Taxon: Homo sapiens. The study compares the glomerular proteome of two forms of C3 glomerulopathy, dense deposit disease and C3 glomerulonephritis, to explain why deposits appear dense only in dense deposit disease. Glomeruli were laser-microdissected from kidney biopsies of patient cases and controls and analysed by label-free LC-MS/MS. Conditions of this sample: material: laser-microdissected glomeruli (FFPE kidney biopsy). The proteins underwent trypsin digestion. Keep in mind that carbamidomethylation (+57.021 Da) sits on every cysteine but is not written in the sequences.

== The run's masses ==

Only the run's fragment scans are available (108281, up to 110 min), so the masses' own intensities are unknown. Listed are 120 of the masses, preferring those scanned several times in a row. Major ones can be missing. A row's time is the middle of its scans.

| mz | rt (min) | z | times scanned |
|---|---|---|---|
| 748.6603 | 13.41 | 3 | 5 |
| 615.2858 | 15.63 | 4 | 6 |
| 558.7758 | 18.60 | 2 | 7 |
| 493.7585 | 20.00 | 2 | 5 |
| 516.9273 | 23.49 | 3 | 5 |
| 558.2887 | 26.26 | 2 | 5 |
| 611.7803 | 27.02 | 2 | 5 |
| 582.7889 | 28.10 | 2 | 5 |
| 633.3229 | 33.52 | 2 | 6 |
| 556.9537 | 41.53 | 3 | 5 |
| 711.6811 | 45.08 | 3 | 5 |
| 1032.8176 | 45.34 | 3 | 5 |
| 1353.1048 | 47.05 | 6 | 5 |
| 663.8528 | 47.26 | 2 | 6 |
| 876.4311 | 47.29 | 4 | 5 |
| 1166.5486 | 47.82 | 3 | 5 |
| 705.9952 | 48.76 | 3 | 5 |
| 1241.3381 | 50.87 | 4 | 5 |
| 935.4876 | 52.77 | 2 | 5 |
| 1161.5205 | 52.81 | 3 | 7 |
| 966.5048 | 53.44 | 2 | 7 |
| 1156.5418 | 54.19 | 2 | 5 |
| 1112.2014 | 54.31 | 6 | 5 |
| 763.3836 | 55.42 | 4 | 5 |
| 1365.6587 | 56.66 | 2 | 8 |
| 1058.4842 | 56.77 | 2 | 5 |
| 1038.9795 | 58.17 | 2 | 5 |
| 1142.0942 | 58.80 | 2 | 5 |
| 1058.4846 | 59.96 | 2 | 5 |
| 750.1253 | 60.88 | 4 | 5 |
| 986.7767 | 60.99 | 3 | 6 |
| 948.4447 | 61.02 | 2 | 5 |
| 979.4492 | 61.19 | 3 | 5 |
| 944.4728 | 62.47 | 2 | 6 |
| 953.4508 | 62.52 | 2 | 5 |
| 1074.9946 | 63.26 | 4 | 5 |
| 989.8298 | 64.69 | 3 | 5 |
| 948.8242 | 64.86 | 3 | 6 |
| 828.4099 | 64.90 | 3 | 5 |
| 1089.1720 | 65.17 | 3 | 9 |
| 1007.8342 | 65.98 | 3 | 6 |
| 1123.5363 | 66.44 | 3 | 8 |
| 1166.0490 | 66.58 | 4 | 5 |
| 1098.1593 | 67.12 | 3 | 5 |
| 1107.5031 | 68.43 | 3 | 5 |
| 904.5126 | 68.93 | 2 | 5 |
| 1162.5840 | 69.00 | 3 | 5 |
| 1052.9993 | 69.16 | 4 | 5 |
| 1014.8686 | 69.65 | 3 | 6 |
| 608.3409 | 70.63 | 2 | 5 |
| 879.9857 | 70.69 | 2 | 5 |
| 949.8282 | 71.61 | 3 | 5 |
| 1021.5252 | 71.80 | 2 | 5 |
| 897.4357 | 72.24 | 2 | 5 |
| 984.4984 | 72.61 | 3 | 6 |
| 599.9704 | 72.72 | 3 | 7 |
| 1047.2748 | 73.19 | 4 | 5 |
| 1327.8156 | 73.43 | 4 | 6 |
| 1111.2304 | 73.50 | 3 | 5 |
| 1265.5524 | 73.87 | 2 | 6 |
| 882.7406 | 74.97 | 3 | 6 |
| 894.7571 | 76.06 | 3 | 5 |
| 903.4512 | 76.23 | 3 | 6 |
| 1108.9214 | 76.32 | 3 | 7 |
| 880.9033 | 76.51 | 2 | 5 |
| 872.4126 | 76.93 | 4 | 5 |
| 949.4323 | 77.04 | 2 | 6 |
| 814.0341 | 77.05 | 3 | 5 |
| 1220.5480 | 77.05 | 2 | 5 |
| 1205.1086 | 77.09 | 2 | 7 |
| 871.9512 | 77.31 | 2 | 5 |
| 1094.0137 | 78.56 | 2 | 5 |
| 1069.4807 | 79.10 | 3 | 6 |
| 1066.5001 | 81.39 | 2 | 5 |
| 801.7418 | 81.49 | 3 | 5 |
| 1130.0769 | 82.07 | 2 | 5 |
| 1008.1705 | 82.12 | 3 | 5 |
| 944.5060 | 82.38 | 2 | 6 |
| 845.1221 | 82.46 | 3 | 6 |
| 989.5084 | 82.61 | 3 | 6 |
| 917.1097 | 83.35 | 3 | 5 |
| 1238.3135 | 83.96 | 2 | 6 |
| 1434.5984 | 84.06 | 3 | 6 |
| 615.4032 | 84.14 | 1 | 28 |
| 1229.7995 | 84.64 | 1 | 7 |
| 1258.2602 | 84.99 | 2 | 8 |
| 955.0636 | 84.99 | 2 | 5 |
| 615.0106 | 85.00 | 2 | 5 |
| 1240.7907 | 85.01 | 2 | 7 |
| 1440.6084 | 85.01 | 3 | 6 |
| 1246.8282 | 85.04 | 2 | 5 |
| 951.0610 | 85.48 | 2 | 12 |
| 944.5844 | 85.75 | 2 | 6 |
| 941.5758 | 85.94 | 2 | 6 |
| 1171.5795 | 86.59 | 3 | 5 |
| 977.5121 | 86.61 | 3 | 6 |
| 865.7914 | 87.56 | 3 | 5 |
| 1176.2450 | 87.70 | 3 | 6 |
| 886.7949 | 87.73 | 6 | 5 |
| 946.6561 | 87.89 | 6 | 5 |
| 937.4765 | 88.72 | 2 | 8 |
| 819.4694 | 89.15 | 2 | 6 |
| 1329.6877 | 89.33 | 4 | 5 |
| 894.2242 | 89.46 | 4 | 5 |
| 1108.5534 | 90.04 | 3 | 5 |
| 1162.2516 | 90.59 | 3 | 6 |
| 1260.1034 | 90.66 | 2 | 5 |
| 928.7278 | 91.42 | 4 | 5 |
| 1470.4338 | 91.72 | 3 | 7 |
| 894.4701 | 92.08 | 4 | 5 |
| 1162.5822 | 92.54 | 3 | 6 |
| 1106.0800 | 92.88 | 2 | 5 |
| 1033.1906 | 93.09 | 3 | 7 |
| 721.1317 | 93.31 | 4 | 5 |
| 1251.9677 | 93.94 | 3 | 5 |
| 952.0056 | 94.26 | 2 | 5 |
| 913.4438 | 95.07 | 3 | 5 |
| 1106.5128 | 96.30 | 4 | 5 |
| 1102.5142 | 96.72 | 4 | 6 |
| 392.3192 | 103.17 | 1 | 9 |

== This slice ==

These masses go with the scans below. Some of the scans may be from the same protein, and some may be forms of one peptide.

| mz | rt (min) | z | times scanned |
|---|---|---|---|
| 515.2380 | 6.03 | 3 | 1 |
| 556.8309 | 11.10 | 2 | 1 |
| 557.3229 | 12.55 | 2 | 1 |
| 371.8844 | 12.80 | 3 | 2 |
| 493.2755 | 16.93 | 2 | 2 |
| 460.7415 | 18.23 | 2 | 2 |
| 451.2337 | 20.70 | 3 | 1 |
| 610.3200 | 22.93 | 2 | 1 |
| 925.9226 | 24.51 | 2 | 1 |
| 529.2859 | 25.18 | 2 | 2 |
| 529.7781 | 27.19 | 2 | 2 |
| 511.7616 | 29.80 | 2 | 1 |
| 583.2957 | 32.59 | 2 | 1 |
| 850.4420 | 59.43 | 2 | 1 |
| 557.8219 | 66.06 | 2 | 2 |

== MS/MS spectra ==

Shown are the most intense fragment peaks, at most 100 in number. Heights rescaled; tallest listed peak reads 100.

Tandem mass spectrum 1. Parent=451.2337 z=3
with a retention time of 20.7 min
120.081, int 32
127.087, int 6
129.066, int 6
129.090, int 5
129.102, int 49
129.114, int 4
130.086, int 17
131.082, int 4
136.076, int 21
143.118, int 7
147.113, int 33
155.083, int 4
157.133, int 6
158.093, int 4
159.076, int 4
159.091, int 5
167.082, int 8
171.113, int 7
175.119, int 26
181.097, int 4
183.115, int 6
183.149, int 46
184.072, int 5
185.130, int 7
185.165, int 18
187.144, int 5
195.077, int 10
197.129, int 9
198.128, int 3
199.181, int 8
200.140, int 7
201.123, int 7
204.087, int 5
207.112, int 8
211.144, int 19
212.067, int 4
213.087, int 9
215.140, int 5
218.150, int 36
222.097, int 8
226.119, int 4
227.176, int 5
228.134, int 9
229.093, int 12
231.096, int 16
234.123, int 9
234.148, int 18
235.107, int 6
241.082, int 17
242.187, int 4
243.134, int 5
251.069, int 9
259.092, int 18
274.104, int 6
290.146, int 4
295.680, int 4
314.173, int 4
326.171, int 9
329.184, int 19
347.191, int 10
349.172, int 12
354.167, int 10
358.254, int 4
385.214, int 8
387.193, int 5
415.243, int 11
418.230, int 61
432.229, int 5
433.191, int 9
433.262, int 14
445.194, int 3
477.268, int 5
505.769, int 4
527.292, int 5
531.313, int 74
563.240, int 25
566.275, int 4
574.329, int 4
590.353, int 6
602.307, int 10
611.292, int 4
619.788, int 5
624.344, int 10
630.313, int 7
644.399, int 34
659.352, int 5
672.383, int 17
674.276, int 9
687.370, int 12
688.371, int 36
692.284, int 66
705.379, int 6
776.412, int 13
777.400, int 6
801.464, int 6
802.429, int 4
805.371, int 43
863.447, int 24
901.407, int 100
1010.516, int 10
Possible peptides:
1) INNFSADIKDSK [99%]
Peak labels:
* 120.081 = imm(F)
* 129.102 = y(1)-H2O+
* 130.086 = y(1)-NH3+
* 147.113 = y(1)+
* 200.140 = a(2)+
* 228.134 = b(2)+
* 234.148 = y(2)+
* 295.680 = y(5)++
* 349.172 = y(3)+
* 432.229 = y(8)++
* 477.268 = y(4)+
* 590.353 = y(5)+
* 611.292 = y(11)-NH3++
* 687.370 = y(6)-H2O+
* 705.379 = y(6)+
* 776.412 = y(7)+
* 863.447 = y(8)+
* 1010.516 = y(9)+

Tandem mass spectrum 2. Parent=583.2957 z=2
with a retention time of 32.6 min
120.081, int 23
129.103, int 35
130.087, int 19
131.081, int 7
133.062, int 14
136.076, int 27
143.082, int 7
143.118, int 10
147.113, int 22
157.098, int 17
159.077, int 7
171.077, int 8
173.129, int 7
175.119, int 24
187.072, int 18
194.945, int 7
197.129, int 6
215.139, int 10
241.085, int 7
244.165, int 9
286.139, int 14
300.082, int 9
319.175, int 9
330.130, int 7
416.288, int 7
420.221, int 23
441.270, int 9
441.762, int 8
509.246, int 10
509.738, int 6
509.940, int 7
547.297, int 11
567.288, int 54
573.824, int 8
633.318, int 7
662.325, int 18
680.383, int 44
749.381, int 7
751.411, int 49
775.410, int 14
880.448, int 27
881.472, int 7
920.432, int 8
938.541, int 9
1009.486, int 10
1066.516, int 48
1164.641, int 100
Possible peptides:
1) VGEEALFTSGR [99%]
Peak labels:
* 120.081 = imm(F)
* 129.103 = a(2)+
* 157.098 = b(2)+
* 159.077 = int(GE-CO)
* 175.119 = y(1)+
* 187.072 = int(GE)
* 286.139 = b(3)+
* 319.175 = y(3)+
* 330.130 = int(EEA)
* 420.221 = y(4)+
* 567.288 = y(5)+
* 680.383 = y(6)+
* 751.411 = y(7)+
* 880.448 = y(8)+
* 1009.486 = y(9)+
* 1066.516 = y(10)+

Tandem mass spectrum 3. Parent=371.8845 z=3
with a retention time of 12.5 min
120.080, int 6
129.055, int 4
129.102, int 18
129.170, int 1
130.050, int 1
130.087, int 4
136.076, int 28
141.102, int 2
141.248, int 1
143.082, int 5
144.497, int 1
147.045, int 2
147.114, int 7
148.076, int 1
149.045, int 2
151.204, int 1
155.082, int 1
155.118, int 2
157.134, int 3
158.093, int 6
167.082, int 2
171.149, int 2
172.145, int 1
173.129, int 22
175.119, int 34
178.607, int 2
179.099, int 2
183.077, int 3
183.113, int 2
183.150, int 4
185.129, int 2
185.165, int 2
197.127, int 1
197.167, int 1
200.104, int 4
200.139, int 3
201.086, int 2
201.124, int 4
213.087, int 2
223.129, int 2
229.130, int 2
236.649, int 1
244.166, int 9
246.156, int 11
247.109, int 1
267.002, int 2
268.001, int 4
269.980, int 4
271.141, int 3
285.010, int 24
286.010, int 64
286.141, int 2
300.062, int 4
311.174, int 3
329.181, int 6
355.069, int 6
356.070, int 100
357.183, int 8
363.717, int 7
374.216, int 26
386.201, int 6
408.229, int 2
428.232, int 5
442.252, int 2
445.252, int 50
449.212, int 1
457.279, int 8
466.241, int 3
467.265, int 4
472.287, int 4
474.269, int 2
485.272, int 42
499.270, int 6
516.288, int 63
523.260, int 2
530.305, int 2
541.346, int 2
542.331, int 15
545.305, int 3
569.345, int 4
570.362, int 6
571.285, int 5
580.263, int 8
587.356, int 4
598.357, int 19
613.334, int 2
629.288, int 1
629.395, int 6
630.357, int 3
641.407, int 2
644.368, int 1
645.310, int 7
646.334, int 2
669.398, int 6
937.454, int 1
Possible peptides:
1) KAQ[Deamidated]GVLAAQAR [98%]
Peak labels:
* 158.093 = y(1)-NH3+
* 172.145 = a(2)+
* 175.119 = y(1)+
* 179.099 = y(3)-NH3++
* 183.113 = b(2)-NH3+
* 200.139 = b(2)+
* 223.129 = y(4)++
* 229.130 = y(2)-NH3+
* 246.156 = y(2)+
* 271.141 = int(AAQ)
* 286.141 = int(Q[Deamidated]GV)
* 311.174 = b(3)-H2O+
* 329.181 = b(3)+
* 357.183 = y(3)-NH3+
* 374.216 = y(3)+
* 386.201 = b(4)+
* 445.252 = y(4)+
* 457.279 = a(5)+
* 467.265 = b(5)-H2O+
* 485.272 = b(5)+
* 516.288 = y(5)+
* 570.362 = a(6)+
* 598.357 = b(6)+
* 669.398 = b(7)+

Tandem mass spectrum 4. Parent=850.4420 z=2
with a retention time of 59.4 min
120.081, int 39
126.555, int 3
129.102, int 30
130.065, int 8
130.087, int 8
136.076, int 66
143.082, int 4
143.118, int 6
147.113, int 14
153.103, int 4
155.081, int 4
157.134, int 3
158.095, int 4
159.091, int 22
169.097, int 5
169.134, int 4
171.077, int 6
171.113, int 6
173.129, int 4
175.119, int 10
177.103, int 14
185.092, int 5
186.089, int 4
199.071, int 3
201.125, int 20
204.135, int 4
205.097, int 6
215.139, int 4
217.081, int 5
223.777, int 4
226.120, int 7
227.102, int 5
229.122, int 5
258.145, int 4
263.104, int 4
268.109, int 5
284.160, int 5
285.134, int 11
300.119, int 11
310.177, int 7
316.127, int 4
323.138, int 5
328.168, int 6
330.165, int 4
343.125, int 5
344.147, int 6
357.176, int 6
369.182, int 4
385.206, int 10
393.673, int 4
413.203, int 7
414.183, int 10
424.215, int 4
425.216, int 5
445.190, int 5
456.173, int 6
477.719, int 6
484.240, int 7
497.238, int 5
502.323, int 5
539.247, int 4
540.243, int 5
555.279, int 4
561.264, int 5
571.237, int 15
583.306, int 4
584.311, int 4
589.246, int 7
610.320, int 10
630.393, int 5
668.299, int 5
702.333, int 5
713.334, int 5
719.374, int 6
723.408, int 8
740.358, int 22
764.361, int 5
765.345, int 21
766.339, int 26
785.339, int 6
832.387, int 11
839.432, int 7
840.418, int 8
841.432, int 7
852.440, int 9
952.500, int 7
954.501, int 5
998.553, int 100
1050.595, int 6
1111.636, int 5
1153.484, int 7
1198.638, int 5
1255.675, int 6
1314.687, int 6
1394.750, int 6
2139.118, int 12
Possible peptides:
1) DIDTGSIPGVDQLIEK [99%]
Peak labels:
* 129.102 = y(1)-H2O+
* 130.087 = y(1)-NH3+
* 147.113 = y(1)+
* 201.125 = a(2)+
* 229.122 = b(2)+
* 258.145 = y(2)-H2O+
* 330.165 = int(IDT)
* 344.147 = b(3)+
* 357.176 = int(DQL)
* 445.190 = b(4)+
* 497.238 = int(PGVDQ)
* 502.323 = y(4)+
* 571.237 = b(6)-H2O+
* 589.246 = b(6)+
* 610.320 = int(PGVDQL)
* 630.393 = y(5)+
* 702.333 = b(7)+
* 841.432 = precursor-H2O++
* 998.553 = y(9)+
* 1111.636 = y(10)+
* 1255.675 = y(12)+
Probably co-isolated: FHEFHSPALEDADFDNKPMVLLVGQYSTGK [z=4] - y(2)+ 204.135, b(2)+ 285.134, y(5)+ 555.279, y(7)+ 740.358, b(6)+ 785.339, y(8)+ 839.432

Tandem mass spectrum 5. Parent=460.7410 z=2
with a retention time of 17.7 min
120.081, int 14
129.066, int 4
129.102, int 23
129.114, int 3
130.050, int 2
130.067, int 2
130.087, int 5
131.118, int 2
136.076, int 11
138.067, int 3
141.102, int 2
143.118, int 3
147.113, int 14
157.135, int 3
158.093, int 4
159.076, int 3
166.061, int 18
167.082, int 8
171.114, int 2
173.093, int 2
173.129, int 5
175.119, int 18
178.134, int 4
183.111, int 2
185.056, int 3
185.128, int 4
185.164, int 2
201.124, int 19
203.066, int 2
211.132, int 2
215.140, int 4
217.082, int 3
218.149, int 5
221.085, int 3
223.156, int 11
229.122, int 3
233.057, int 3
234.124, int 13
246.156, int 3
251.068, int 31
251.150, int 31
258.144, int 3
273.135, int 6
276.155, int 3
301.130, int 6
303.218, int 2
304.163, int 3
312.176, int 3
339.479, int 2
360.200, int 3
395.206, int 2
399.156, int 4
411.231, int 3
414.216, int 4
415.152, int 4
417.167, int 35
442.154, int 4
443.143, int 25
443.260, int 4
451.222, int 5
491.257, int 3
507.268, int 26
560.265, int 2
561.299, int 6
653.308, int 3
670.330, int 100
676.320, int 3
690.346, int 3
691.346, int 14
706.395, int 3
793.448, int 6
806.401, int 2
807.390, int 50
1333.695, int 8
Possible peptides:
1) LHYFNAR [99%]
Peak labels:
* 120.081 = imm(F)
* 129.114 = imm(R)
* 136.076 = imm(Y)
* 158.093 = y(1)-NH3+
* 175.119 = y(1)+
* 223.156 = a(2)+
* 246.156 = y(2)+
* 251.150 = b(2)+
* 273.135 = int(HY-CO)
* 301.130 = int(HY)
* 360.200 = y(3)+
* 414.216 = b(3)+
* 507.268 = y(4)+
* 653.308 = y(5)-NH3+
* 670.330 = y(5)+
* 807.390 = y(6)+

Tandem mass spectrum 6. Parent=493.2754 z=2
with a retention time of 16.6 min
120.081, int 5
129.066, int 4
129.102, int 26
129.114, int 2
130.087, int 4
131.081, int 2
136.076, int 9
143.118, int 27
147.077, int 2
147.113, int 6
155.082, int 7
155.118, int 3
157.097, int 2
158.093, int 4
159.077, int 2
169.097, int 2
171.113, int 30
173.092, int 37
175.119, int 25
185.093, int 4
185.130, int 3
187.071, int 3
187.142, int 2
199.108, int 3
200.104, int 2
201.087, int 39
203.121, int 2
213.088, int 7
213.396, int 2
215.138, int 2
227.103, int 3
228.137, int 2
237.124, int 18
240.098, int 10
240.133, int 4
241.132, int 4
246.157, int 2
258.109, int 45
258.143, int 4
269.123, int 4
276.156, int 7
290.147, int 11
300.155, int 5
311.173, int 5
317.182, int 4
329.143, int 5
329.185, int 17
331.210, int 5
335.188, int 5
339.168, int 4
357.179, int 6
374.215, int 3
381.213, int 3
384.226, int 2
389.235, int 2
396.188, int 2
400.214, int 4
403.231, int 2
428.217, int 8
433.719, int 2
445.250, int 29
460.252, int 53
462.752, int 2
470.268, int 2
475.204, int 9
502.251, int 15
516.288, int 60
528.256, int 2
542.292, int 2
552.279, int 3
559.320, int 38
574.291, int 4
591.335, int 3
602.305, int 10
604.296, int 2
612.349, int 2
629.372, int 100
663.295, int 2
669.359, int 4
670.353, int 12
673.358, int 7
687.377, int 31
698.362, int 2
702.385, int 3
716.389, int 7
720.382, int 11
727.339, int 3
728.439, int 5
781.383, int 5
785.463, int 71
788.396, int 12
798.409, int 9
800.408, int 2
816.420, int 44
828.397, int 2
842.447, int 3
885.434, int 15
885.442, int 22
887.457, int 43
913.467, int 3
Against scan 3, this peptide measures about 128.10 Da lighter. Shared peaks include that scan's y(1)+, y(2)+, y(3)+, y(4)+ and y(5)+. Moved by the same mass: scan 3's b(3)+ to 201.087 (b(2)+ here), b(4)+ to 258.109 (b(3)+ here), b(5)+ to 357.179 (b(4)+ here), b(6)+ to 470.268 (b(5)+ here).
Possible peptides:
1) AQ[Deamidated]GVLAAQAR [98%]
Peak labels:
* 129.114 = imm(R)
* 158.093 = y(1)-NH3+
* 173.092 = a(2)+
* 175.119 = y(1)+
* 201.087 = b(2)+
* 240.098 = b(3)-H2O+
* 246.157 = y(2)+
* 258.109 = b(3)+
* 329.185 = a(4)+
* 339.168 = b(4)-H2O+
* 357.179 = b(4)+
* 374.215 = y(3)+
* 384.226 = int(LAAQ)
* 445.250 = y(4)+
* 470.268 = b(5)+
* 516.288 = y(5)+
* 612.349 = y(6)-NH3+
* 629.372 = y(6)+
* 728.439 = y(7)+
* 785.463 = y(8)+

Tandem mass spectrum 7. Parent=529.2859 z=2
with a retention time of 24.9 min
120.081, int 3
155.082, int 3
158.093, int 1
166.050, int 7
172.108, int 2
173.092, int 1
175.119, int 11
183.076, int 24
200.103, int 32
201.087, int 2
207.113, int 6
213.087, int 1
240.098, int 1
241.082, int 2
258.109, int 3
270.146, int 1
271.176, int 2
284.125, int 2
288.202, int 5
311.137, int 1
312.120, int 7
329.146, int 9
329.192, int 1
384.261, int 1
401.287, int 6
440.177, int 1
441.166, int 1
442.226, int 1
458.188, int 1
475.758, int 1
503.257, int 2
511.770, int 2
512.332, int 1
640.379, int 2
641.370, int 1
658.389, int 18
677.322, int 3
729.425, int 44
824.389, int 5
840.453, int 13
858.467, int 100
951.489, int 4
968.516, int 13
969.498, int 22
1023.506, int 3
Possible peptides:
1) AQEAEQLLR [99%]
Peak labels:
* 158.093 = y(1)-NH3+
* 172.108 = a(2)+
* 173.092 = int(EA-CO)
* 175.119 = y(1)+
* 183.076 = b(2)-NH3+
* 200.103 = b(2)+
* 201.087 = int(EA)
* 240.098 = int(QE-H2O)
* 258.109 = int(QE)
* 271.176 = y(2)-NH3+
* 288.202 = y(2)+
* 311.137 = b(3)-H2O+
* 312.120 = b(3)-NH3+
* 329.146 = b(3)+
* 384.261 = y(3)-NH3+
* 401.287 = y(3)+
* 442.226 = int(AEQL)
* 458.188 = int(QEAE)
* 640.379 = y(5)-H2O+
* 658.389 = y(5)+
* 729.425 = y(6)+
* 840.453 = y(7)-H2O+
* 858.467 = y(7)+
* 968.516 = y(8)-H2O+
* 969.498 = y(8)-NH3+

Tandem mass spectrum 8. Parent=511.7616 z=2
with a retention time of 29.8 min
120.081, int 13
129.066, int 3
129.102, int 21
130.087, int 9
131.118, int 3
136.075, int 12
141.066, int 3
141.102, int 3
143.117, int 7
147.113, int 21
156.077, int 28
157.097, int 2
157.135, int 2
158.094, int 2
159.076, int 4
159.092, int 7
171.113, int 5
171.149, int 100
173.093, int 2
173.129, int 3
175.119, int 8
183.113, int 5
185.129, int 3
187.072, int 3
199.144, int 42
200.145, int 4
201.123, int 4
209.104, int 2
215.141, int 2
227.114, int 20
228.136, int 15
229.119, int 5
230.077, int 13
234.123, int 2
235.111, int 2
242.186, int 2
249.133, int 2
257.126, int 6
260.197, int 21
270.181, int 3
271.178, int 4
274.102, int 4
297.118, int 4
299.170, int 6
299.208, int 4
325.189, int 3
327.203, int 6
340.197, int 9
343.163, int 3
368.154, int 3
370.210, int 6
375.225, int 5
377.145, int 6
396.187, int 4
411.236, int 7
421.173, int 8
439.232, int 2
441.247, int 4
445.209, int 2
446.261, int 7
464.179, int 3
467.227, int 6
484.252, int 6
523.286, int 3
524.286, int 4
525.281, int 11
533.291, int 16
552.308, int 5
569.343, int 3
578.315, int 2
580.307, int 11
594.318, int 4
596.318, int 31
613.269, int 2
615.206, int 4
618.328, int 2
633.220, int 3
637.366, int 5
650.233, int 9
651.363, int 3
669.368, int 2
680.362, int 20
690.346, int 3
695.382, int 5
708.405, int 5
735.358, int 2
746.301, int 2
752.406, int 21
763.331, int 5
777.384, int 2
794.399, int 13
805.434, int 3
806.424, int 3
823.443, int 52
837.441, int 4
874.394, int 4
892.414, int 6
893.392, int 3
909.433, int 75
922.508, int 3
Possible peptides:
1) IN[Deamidated]NFSADIK [98%]
Peak labels:
* 120.081 = imm(F)
* 129.102 = y(1)-H2O+
* 130.087 = y(1)-NH3+
* 147.113 = y(1)+
* 201.123 = a(2)+
* 229.119 = b(2)+
* 242.186 = y(2)-H2O+
* 260.197 = y(2)+
* 274.102 = int(SAD)
* 343.163 = b(3)+
* 375.225 = y(3)+
* 377.145 = int(N[Deamidated]NF)
* 421.173 = int(FSAD)
* 446.261 = y(4)+
* 464.179 = int(N[Deamidated]NFS)
* 533.291 = y(5)+
* 680.362 = y(6)+
* 746.301 = b(7)-NH3+
* 763.331 = b(7)+
* 777.384 = y(7)-NH3+
* 794.399 = y(7)+
* 892.414 = y(8)-NH3+
* 909.433 = y(8)+

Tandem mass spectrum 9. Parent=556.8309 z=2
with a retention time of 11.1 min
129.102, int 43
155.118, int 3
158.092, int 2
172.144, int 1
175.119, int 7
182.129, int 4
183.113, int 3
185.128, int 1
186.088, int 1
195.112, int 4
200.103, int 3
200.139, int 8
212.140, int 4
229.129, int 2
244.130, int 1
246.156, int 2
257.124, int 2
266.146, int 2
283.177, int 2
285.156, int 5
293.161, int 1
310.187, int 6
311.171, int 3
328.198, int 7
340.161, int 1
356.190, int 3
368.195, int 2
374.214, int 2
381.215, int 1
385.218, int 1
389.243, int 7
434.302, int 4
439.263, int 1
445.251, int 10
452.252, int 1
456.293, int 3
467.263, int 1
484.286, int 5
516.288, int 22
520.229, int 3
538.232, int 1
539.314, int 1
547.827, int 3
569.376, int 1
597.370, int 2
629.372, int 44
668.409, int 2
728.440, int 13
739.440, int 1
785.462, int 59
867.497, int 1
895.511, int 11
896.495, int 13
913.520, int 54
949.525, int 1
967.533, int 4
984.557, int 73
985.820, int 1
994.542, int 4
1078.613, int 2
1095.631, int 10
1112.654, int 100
Relative to scan 3, the neutral mass is about 0.98 Da lighter. The peaks in common include scan 3's b(2)+, y(1)+, y(2)+, y(3)+, y(4)+ and y(5)+. Moved by the same mass: scan 3's b(3)+ to 328.198, b(4)+ to 385.218, b(5)+ to 484.286, b(6)+ to 597.370, b(7)+ to 668.409.
Possible peptides:
1) KAQGVLAAQAR [99%]
Peak labels:
* 158.092 = y(1)-NH3+
* 172.144 = a(2)+
* 175.119 = y(1)+
* 182.129 = b(2)-H2O+
* 183.113 = b(2)-NH3+
* 185.128 = int(LA)
* 186.088 = int(QG)
* 200.103 = int(AQ)
* 200.139 = b(2)+
* 229.129 = y(2)-NH3+
* 246.156 = y(2)+
* 257.124 = int(AQG)
* 285.156 = int(QGV)
* 310.187 = b(3)-H2O+
* 311.171 = b(3)-NH3+
* 328.198 = b(3)+
* 356.190 = int(AQGV)
* 368.195 = b(4)-NH3+
* 374.214 = y(3)+
* 385.218 = b(4)+
* 445.251 = y(4)+
* 456.293 = a(5)+
* 467.263 = b(5)-NH3+
* 484.286 = b(5)+
* 516.288 = y(5)+
* 547.827 = precursor-H2O++
* 569.376 = a(6)+
* 597.370 = b(6)+
* 629.372 = y(6)+
* 668.409 = b(7)+
* 728.440 = y(7)+
* 739.440 = b(8)+
* 785.462 = y(8)+
* 867.497 = b(9)+
* 896.495 = y(9)-NH3+
* 913.520 = y(9)+
* 967.533 = y(10)-NH3+
* 984.557 = y(10)+
* 1112.654 = precursor+

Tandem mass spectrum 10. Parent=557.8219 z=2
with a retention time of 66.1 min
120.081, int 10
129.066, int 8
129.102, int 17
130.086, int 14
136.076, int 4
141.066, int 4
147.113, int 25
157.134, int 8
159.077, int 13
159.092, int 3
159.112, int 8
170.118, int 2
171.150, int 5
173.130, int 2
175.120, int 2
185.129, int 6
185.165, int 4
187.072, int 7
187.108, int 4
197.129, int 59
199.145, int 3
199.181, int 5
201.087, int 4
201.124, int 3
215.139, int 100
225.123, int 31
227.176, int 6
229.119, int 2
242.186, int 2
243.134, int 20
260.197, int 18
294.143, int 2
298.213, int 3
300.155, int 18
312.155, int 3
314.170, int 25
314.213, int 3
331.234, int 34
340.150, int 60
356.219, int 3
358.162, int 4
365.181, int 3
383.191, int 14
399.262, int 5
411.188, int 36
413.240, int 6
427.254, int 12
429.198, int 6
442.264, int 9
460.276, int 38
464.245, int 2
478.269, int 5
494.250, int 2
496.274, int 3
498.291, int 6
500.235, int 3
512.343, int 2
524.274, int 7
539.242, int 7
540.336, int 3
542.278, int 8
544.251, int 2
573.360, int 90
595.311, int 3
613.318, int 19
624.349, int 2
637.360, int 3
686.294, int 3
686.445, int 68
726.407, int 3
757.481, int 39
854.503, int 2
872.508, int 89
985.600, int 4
Possible peptides:
1) Q[Deamidated]LDALLEALK [99%]
Peak labels:
* 129.102 = y(1)-H2O+
* 130.086 = y(1)-NH3+
* 147.113 = y(1)+
* 157.134 = int(AL-CO)
* 159.077 = int(DA-CO)
* 185.129 = int(AL)
* 187.072 = int(DA)
* 199.181 = int(LL-CO)
* 201.087 = int(EA)
* 201.124 = int(LD-CO)
* 215.139 = a(2)+
* 225.123 = b(2)-H2O+
* 227.176 = int(LL)
* 229.119 = int(LD)
* 242.186 = y(2)-H2O+
* 243.134 = b(2)+
* 260.197 = y(2)+
* 298.213 = int(ALL)
* 300.155 = int(LDA)
* 314.170 = int(LEA)
* 331.234 = y(3)+
* 340.150 = b(3)-H2O+
* 356.219 = int(LLE)
* 358.162 = b(3)+
* 411.188 = b(4)-H2O+
* 413.240 = int(LDAL)
* 427.254 = int(ALLE)
* 429.198 = b(4)+
* 442.264 = y(4)-H2O+
* 460.276 = y(4)+
* 524.274 = b(5)-H2O+
* 542.278 = b(5)+
* 573.360 = y(5)+
* 637.360 = b(6)-H2O+
* 686.445 = y(6)+
* 757.481 = y(7)+
* 854.503 = y(8)-H2O+
* 872.508 = y(8)+
* 985.600 = y(9)+

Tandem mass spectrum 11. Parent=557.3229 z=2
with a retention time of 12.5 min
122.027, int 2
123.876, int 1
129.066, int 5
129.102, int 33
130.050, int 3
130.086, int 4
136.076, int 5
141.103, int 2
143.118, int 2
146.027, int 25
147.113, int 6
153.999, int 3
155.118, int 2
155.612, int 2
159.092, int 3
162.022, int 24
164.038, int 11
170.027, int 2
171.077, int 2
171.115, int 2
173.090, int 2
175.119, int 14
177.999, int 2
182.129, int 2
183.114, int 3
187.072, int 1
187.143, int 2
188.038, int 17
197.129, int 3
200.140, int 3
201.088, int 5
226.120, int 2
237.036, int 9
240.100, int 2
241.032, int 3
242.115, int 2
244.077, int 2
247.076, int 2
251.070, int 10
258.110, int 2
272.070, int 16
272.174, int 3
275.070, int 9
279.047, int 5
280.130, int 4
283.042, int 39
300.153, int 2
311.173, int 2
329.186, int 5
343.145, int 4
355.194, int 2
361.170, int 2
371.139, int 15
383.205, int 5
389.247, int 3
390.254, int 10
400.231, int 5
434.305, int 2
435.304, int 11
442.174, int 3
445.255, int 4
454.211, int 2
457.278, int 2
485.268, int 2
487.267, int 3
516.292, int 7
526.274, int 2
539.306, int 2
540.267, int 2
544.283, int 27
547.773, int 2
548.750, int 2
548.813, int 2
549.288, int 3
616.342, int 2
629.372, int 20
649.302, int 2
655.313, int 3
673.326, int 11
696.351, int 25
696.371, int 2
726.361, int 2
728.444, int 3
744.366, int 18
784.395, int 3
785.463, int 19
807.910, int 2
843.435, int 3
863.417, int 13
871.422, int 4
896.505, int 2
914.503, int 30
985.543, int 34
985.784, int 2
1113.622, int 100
Same neutral mass as scan 3, in a different charge state and at about the same time. Shared peaks include scan 3's b(2)+, b(3)+, b(5)+, y(1)+, y(4)+ and y(5)+.
Possible peptides:
1) KAQ[Deamidated]GVLAAQAR [99%]
Peak labels:
* 175.119 = y(1)+
* 182.129 = b(2)-H2O+
* 183.114 = b(2)-NH3+
* 200.140 = b(2)+
* 258.110 = int(AQ[Deamidated]G)
* 311.173 = b(3)-H2O+
* 329.186 = b(3)+
* 445.255 = y(4)+
* 457.278 = a(5)+
* 485.268 = b(5)+
* 516.292 = y(5)+
* 548.813 = precursor-NH3++
* 629.372 = y(6)+
* 728.444 = y(7)+
* 785.463 = y(8)+
* 914.503 = y(9)+
* 985.543 = y(10)+

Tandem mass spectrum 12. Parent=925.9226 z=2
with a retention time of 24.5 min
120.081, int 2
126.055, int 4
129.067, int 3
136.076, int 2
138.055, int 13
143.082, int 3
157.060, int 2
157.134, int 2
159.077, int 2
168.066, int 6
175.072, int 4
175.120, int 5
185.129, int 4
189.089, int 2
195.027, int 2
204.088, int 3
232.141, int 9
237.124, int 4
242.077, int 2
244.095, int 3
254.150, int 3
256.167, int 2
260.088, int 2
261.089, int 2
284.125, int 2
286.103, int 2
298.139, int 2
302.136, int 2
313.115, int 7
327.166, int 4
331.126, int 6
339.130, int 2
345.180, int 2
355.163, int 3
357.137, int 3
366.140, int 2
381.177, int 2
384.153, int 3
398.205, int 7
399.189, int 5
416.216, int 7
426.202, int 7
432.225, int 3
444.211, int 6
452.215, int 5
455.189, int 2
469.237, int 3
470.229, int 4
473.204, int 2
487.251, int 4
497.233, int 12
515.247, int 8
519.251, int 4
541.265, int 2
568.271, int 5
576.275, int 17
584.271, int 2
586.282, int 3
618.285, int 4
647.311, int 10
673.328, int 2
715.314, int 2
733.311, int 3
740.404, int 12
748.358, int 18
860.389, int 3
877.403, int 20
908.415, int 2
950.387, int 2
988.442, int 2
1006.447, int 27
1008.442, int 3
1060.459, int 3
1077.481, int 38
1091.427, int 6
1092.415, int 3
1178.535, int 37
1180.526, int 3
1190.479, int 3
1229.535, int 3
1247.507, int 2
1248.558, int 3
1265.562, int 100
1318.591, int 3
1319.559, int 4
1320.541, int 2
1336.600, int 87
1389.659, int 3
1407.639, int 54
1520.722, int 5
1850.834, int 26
Possible peptides:
1) AGN[Deamidated]SLAASTAEETAGSAQ[Deamidated]GR [98%]
Peak labels:
* 129.067 = b(2)+
* 143.082 = int(AA)
* 157.134 = int(LA-CO)
* 159.077 = int(AS)
* 175.120 = y(1)+
* 185.129 = int(LA)
* 189.089 = int(ST)
* 232.141 = y(2)+
* 242.077 = int(GN[Deamidated]S-H2O)
* 244.095 = b(3)+
* 256.167 = int(LAA)
* 260.088 = int(GN[Deamidated]S)
* 284.125 = int(TAE-H2O)
* 302.136 = int(TAE)
* 313.115 = b(4)-H2O+
* 331.126 = b(4)+
* 416.216 = a(5)+
* 426.202 = b(5)-H2O+
* 432.225 = y(4)+
* 444.211 = b(5)+
* 487.251 = a(6)+
* 497.233 = b(6)-H2O+
* 515.247 = b(6)+
* 519.251 = y(5)+
* 568.271 = b(7)-H2O+
* 576.275 = y(6)+
* 586.282 = b(7)+
* 647.311 = y(7)+
* 748.358 = y(8)+
* 877.403 = y(9)+
* 988.442 = y(10)-H2O+
* 1006.447 = y(10)+
* 1060.459 = y(11)-NH3+
* 1077.481 = y(11)+
* 1178.535 = y(12)+
* 1265.562 = y(13)+
* 1318.591 = y(14)-H2O+
* 1336.600 = y(14)+
* 1407.639 = y(15)+
* 1520.722 = y(16)+
* 1850.834 = precursor+

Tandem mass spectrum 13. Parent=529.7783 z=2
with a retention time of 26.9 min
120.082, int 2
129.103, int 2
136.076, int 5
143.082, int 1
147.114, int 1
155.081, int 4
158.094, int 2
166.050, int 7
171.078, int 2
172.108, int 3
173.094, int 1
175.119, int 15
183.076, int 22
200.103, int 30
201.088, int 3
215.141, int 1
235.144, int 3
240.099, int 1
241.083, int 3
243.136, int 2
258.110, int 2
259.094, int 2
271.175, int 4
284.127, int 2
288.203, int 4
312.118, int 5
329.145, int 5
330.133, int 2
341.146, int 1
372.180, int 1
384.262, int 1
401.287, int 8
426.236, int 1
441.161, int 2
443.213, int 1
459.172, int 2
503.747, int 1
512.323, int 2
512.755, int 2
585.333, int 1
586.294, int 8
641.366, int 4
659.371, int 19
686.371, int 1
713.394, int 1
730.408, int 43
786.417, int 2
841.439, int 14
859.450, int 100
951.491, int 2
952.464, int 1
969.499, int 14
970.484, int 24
Against scan 7, the neutral mass is about 0.98 Da heavier. Recurring here: that scan's b(2)+, b(3)+, y(1)+, y(2)+ and y(3)+. Moved by the same mass: that scan's y(5)+ to 659.371, y(6)+ to 730.408, y(7)+ to 859.450.
Possible peptides:
1) AQEAEQ[Deamidated]LLR [98%]
Peak labels:
* 158.094 = y(1)-NH3+
* 172.108 = a(2)+
* 173.094 = int(EA-CO)
* 175.119 = y(1)+
* 183.076 = b(2)-NH3+
* 200.103 = b(2)+
* 201.088 = int(EA)
* 215.141 = int(Q[Deamidated]L-CO)
* 240.099 = int(QE-H2O)
* 241.083 = int(EQ[Deamidated]-H2O)
* 243.136 = int(Q[Deamidated]L)
* 258.110 = int(QE)
* 259.094 = int(EQ[Deamidated])
* 271.175 = y(2)-NH3+
* 288.203 = y(2)+
* 312.118 = b(3)-NH3+
* 329.145 = b(3)+
* 384.262 = y(3)-NH3+
* 401.287 = y(3)+
* 443.213 = int(AEQ[Deamidated]L)
* 459.172 = int(EAEQ[Deamidated])
* 641.366 = y(5)-H2O+
* 659.371 = y(5)+
* 730.408 = y(6)+
* 841.439 = y(7)-H2O+
* 859.450 = y(7)+
* 969.499 = y(8)-H2O+
* 970.484 = y(8)-NH3+

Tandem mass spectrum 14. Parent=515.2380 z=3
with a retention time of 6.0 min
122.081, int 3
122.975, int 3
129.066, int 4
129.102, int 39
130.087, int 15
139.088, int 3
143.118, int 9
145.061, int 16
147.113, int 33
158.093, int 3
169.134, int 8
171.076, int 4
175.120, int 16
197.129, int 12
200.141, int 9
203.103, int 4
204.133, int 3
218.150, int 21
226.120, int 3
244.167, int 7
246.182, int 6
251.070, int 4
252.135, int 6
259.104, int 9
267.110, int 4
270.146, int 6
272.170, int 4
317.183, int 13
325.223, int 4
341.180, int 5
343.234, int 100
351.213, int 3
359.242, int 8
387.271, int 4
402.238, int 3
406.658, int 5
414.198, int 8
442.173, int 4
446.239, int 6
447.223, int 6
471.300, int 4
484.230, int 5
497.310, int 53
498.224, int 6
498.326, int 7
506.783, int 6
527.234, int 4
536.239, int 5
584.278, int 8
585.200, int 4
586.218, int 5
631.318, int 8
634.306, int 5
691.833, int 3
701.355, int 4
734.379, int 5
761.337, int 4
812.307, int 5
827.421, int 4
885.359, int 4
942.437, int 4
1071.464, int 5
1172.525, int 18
Possible peptides:
1) SGNLTEDDKHNN[Deamidated]AK [80%]
2) SGNLTEDDKHN[Deamidated]NAK [15%]
Peak labels (top candidate):
* 129.102 = y(1)-H2O+
* 130.087 = y(1)-NH3+
* 145.061 = b(2)+
* 147.113 = y(1)+
* 200.141 = y(2)-H2O+
* 218.150 = y(2)+
* 259.104 = b(3)+
* 447.223 = y(4)+
* 527.234 = y(9)-H2O++
* 536.239 = y(9)++
* 584.278 = y(5)+
* 634.306 = y(11)-H2O++
* 942.437 = y(8)+
* 1071.464 = y(9)+
* 1172.525 = y(10)+

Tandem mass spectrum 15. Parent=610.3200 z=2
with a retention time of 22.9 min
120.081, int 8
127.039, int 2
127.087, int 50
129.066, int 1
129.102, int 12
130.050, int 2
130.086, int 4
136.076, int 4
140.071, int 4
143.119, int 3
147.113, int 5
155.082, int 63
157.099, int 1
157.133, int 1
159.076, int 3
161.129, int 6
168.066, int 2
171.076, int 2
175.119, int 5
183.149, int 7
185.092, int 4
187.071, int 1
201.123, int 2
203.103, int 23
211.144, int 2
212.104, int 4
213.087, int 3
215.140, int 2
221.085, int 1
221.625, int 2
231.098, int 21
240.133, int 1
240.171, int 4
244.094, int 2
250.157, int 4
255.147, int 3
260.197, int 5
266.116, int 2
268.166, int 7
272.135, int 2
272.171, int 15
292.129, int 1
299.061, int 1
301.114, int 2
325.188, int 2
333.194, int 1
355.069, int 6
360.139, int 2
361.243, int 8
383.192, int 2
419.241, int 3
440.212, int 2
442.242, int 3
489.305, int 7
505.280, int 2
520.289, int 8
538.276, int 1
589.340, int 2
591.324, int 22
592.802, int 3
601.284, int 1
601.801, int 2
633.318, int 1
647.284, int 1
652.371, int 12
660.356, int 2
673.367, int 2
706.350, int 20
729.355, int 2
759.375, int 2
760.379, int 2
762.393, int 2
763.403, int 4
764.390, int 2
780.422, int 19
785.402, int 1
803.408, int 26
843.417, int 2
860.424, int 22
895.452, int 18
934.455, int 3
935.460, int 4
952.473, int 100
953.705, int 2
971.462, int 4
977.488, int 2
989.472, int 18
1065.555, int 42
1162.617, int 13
Possible peptides: not identified

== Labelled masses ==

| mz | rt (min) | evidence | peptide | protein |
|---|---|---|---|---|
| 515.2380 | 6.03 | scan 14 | SGNLTEDDKHNN[Deamidated]AK (site uncertain) | PLS3 |
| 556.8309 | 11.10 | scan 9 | KAQGVLAAQAR | LAMB2 |
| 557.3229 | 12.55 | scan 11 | KAQ[Deamidated]GVLAAQAR | LAMB2 |
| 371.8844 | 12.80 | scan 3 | KAQ[Deamidated]GVLAAQAR | LAMB2 |
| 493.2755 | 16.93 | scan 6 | AQ[Deamidated]GVLAAQAR | LAMB2 |
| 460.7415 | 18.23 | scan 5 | LHYFNAR | GSTA1 |
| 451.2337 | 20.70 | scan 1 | INNFSADIKDSK | PLS3 |
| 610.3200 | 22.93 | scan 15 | unknown | - |
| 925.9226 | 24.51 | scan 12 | AGN[Deamidated]SLAASTAEETAGSAQ[Deamidated]GR | LAMB2 |
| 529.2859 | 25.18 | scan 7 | AQEAEQLLR | LAMB2 |
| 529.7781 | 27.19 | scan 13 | AQEAEQ[Deamidated]LLR | LAMB2 |
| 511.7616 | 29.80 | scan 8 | IN[Deamidated]NFSADIK | PLS3 |
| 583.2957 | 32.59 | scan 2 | VGEEALFTSGR | CGNL1 |
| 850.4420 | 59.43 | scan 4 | DIDTGSIPGVDQLIEK | CGNL1 |
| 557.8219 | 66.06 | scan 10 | Q[Deamidated]LDALLEALK | LAMB2 |

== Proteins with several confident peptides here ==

- Scans 1, 8 and 14: 3 peptides of Plastin-3 (PLS3, P13797). These scans cover residues 289-300 and 574-587 of its 630 residues.
- Scans 2 and 4: 2 peptides of Cingulin-like protein 1 (CGNL1, Q0VF96). These scans cover residues 245-255 and 344-359 of its 1302 residues.
- Scans 3, 6, 7, 9, 10, 11, 12 and 13: 5 peptides of Laminin subunit beta-2 (LAMB2, P55268). These scans cover residues 1662-1671, 1675-1703 and 1720-1730 of its 1798 residues.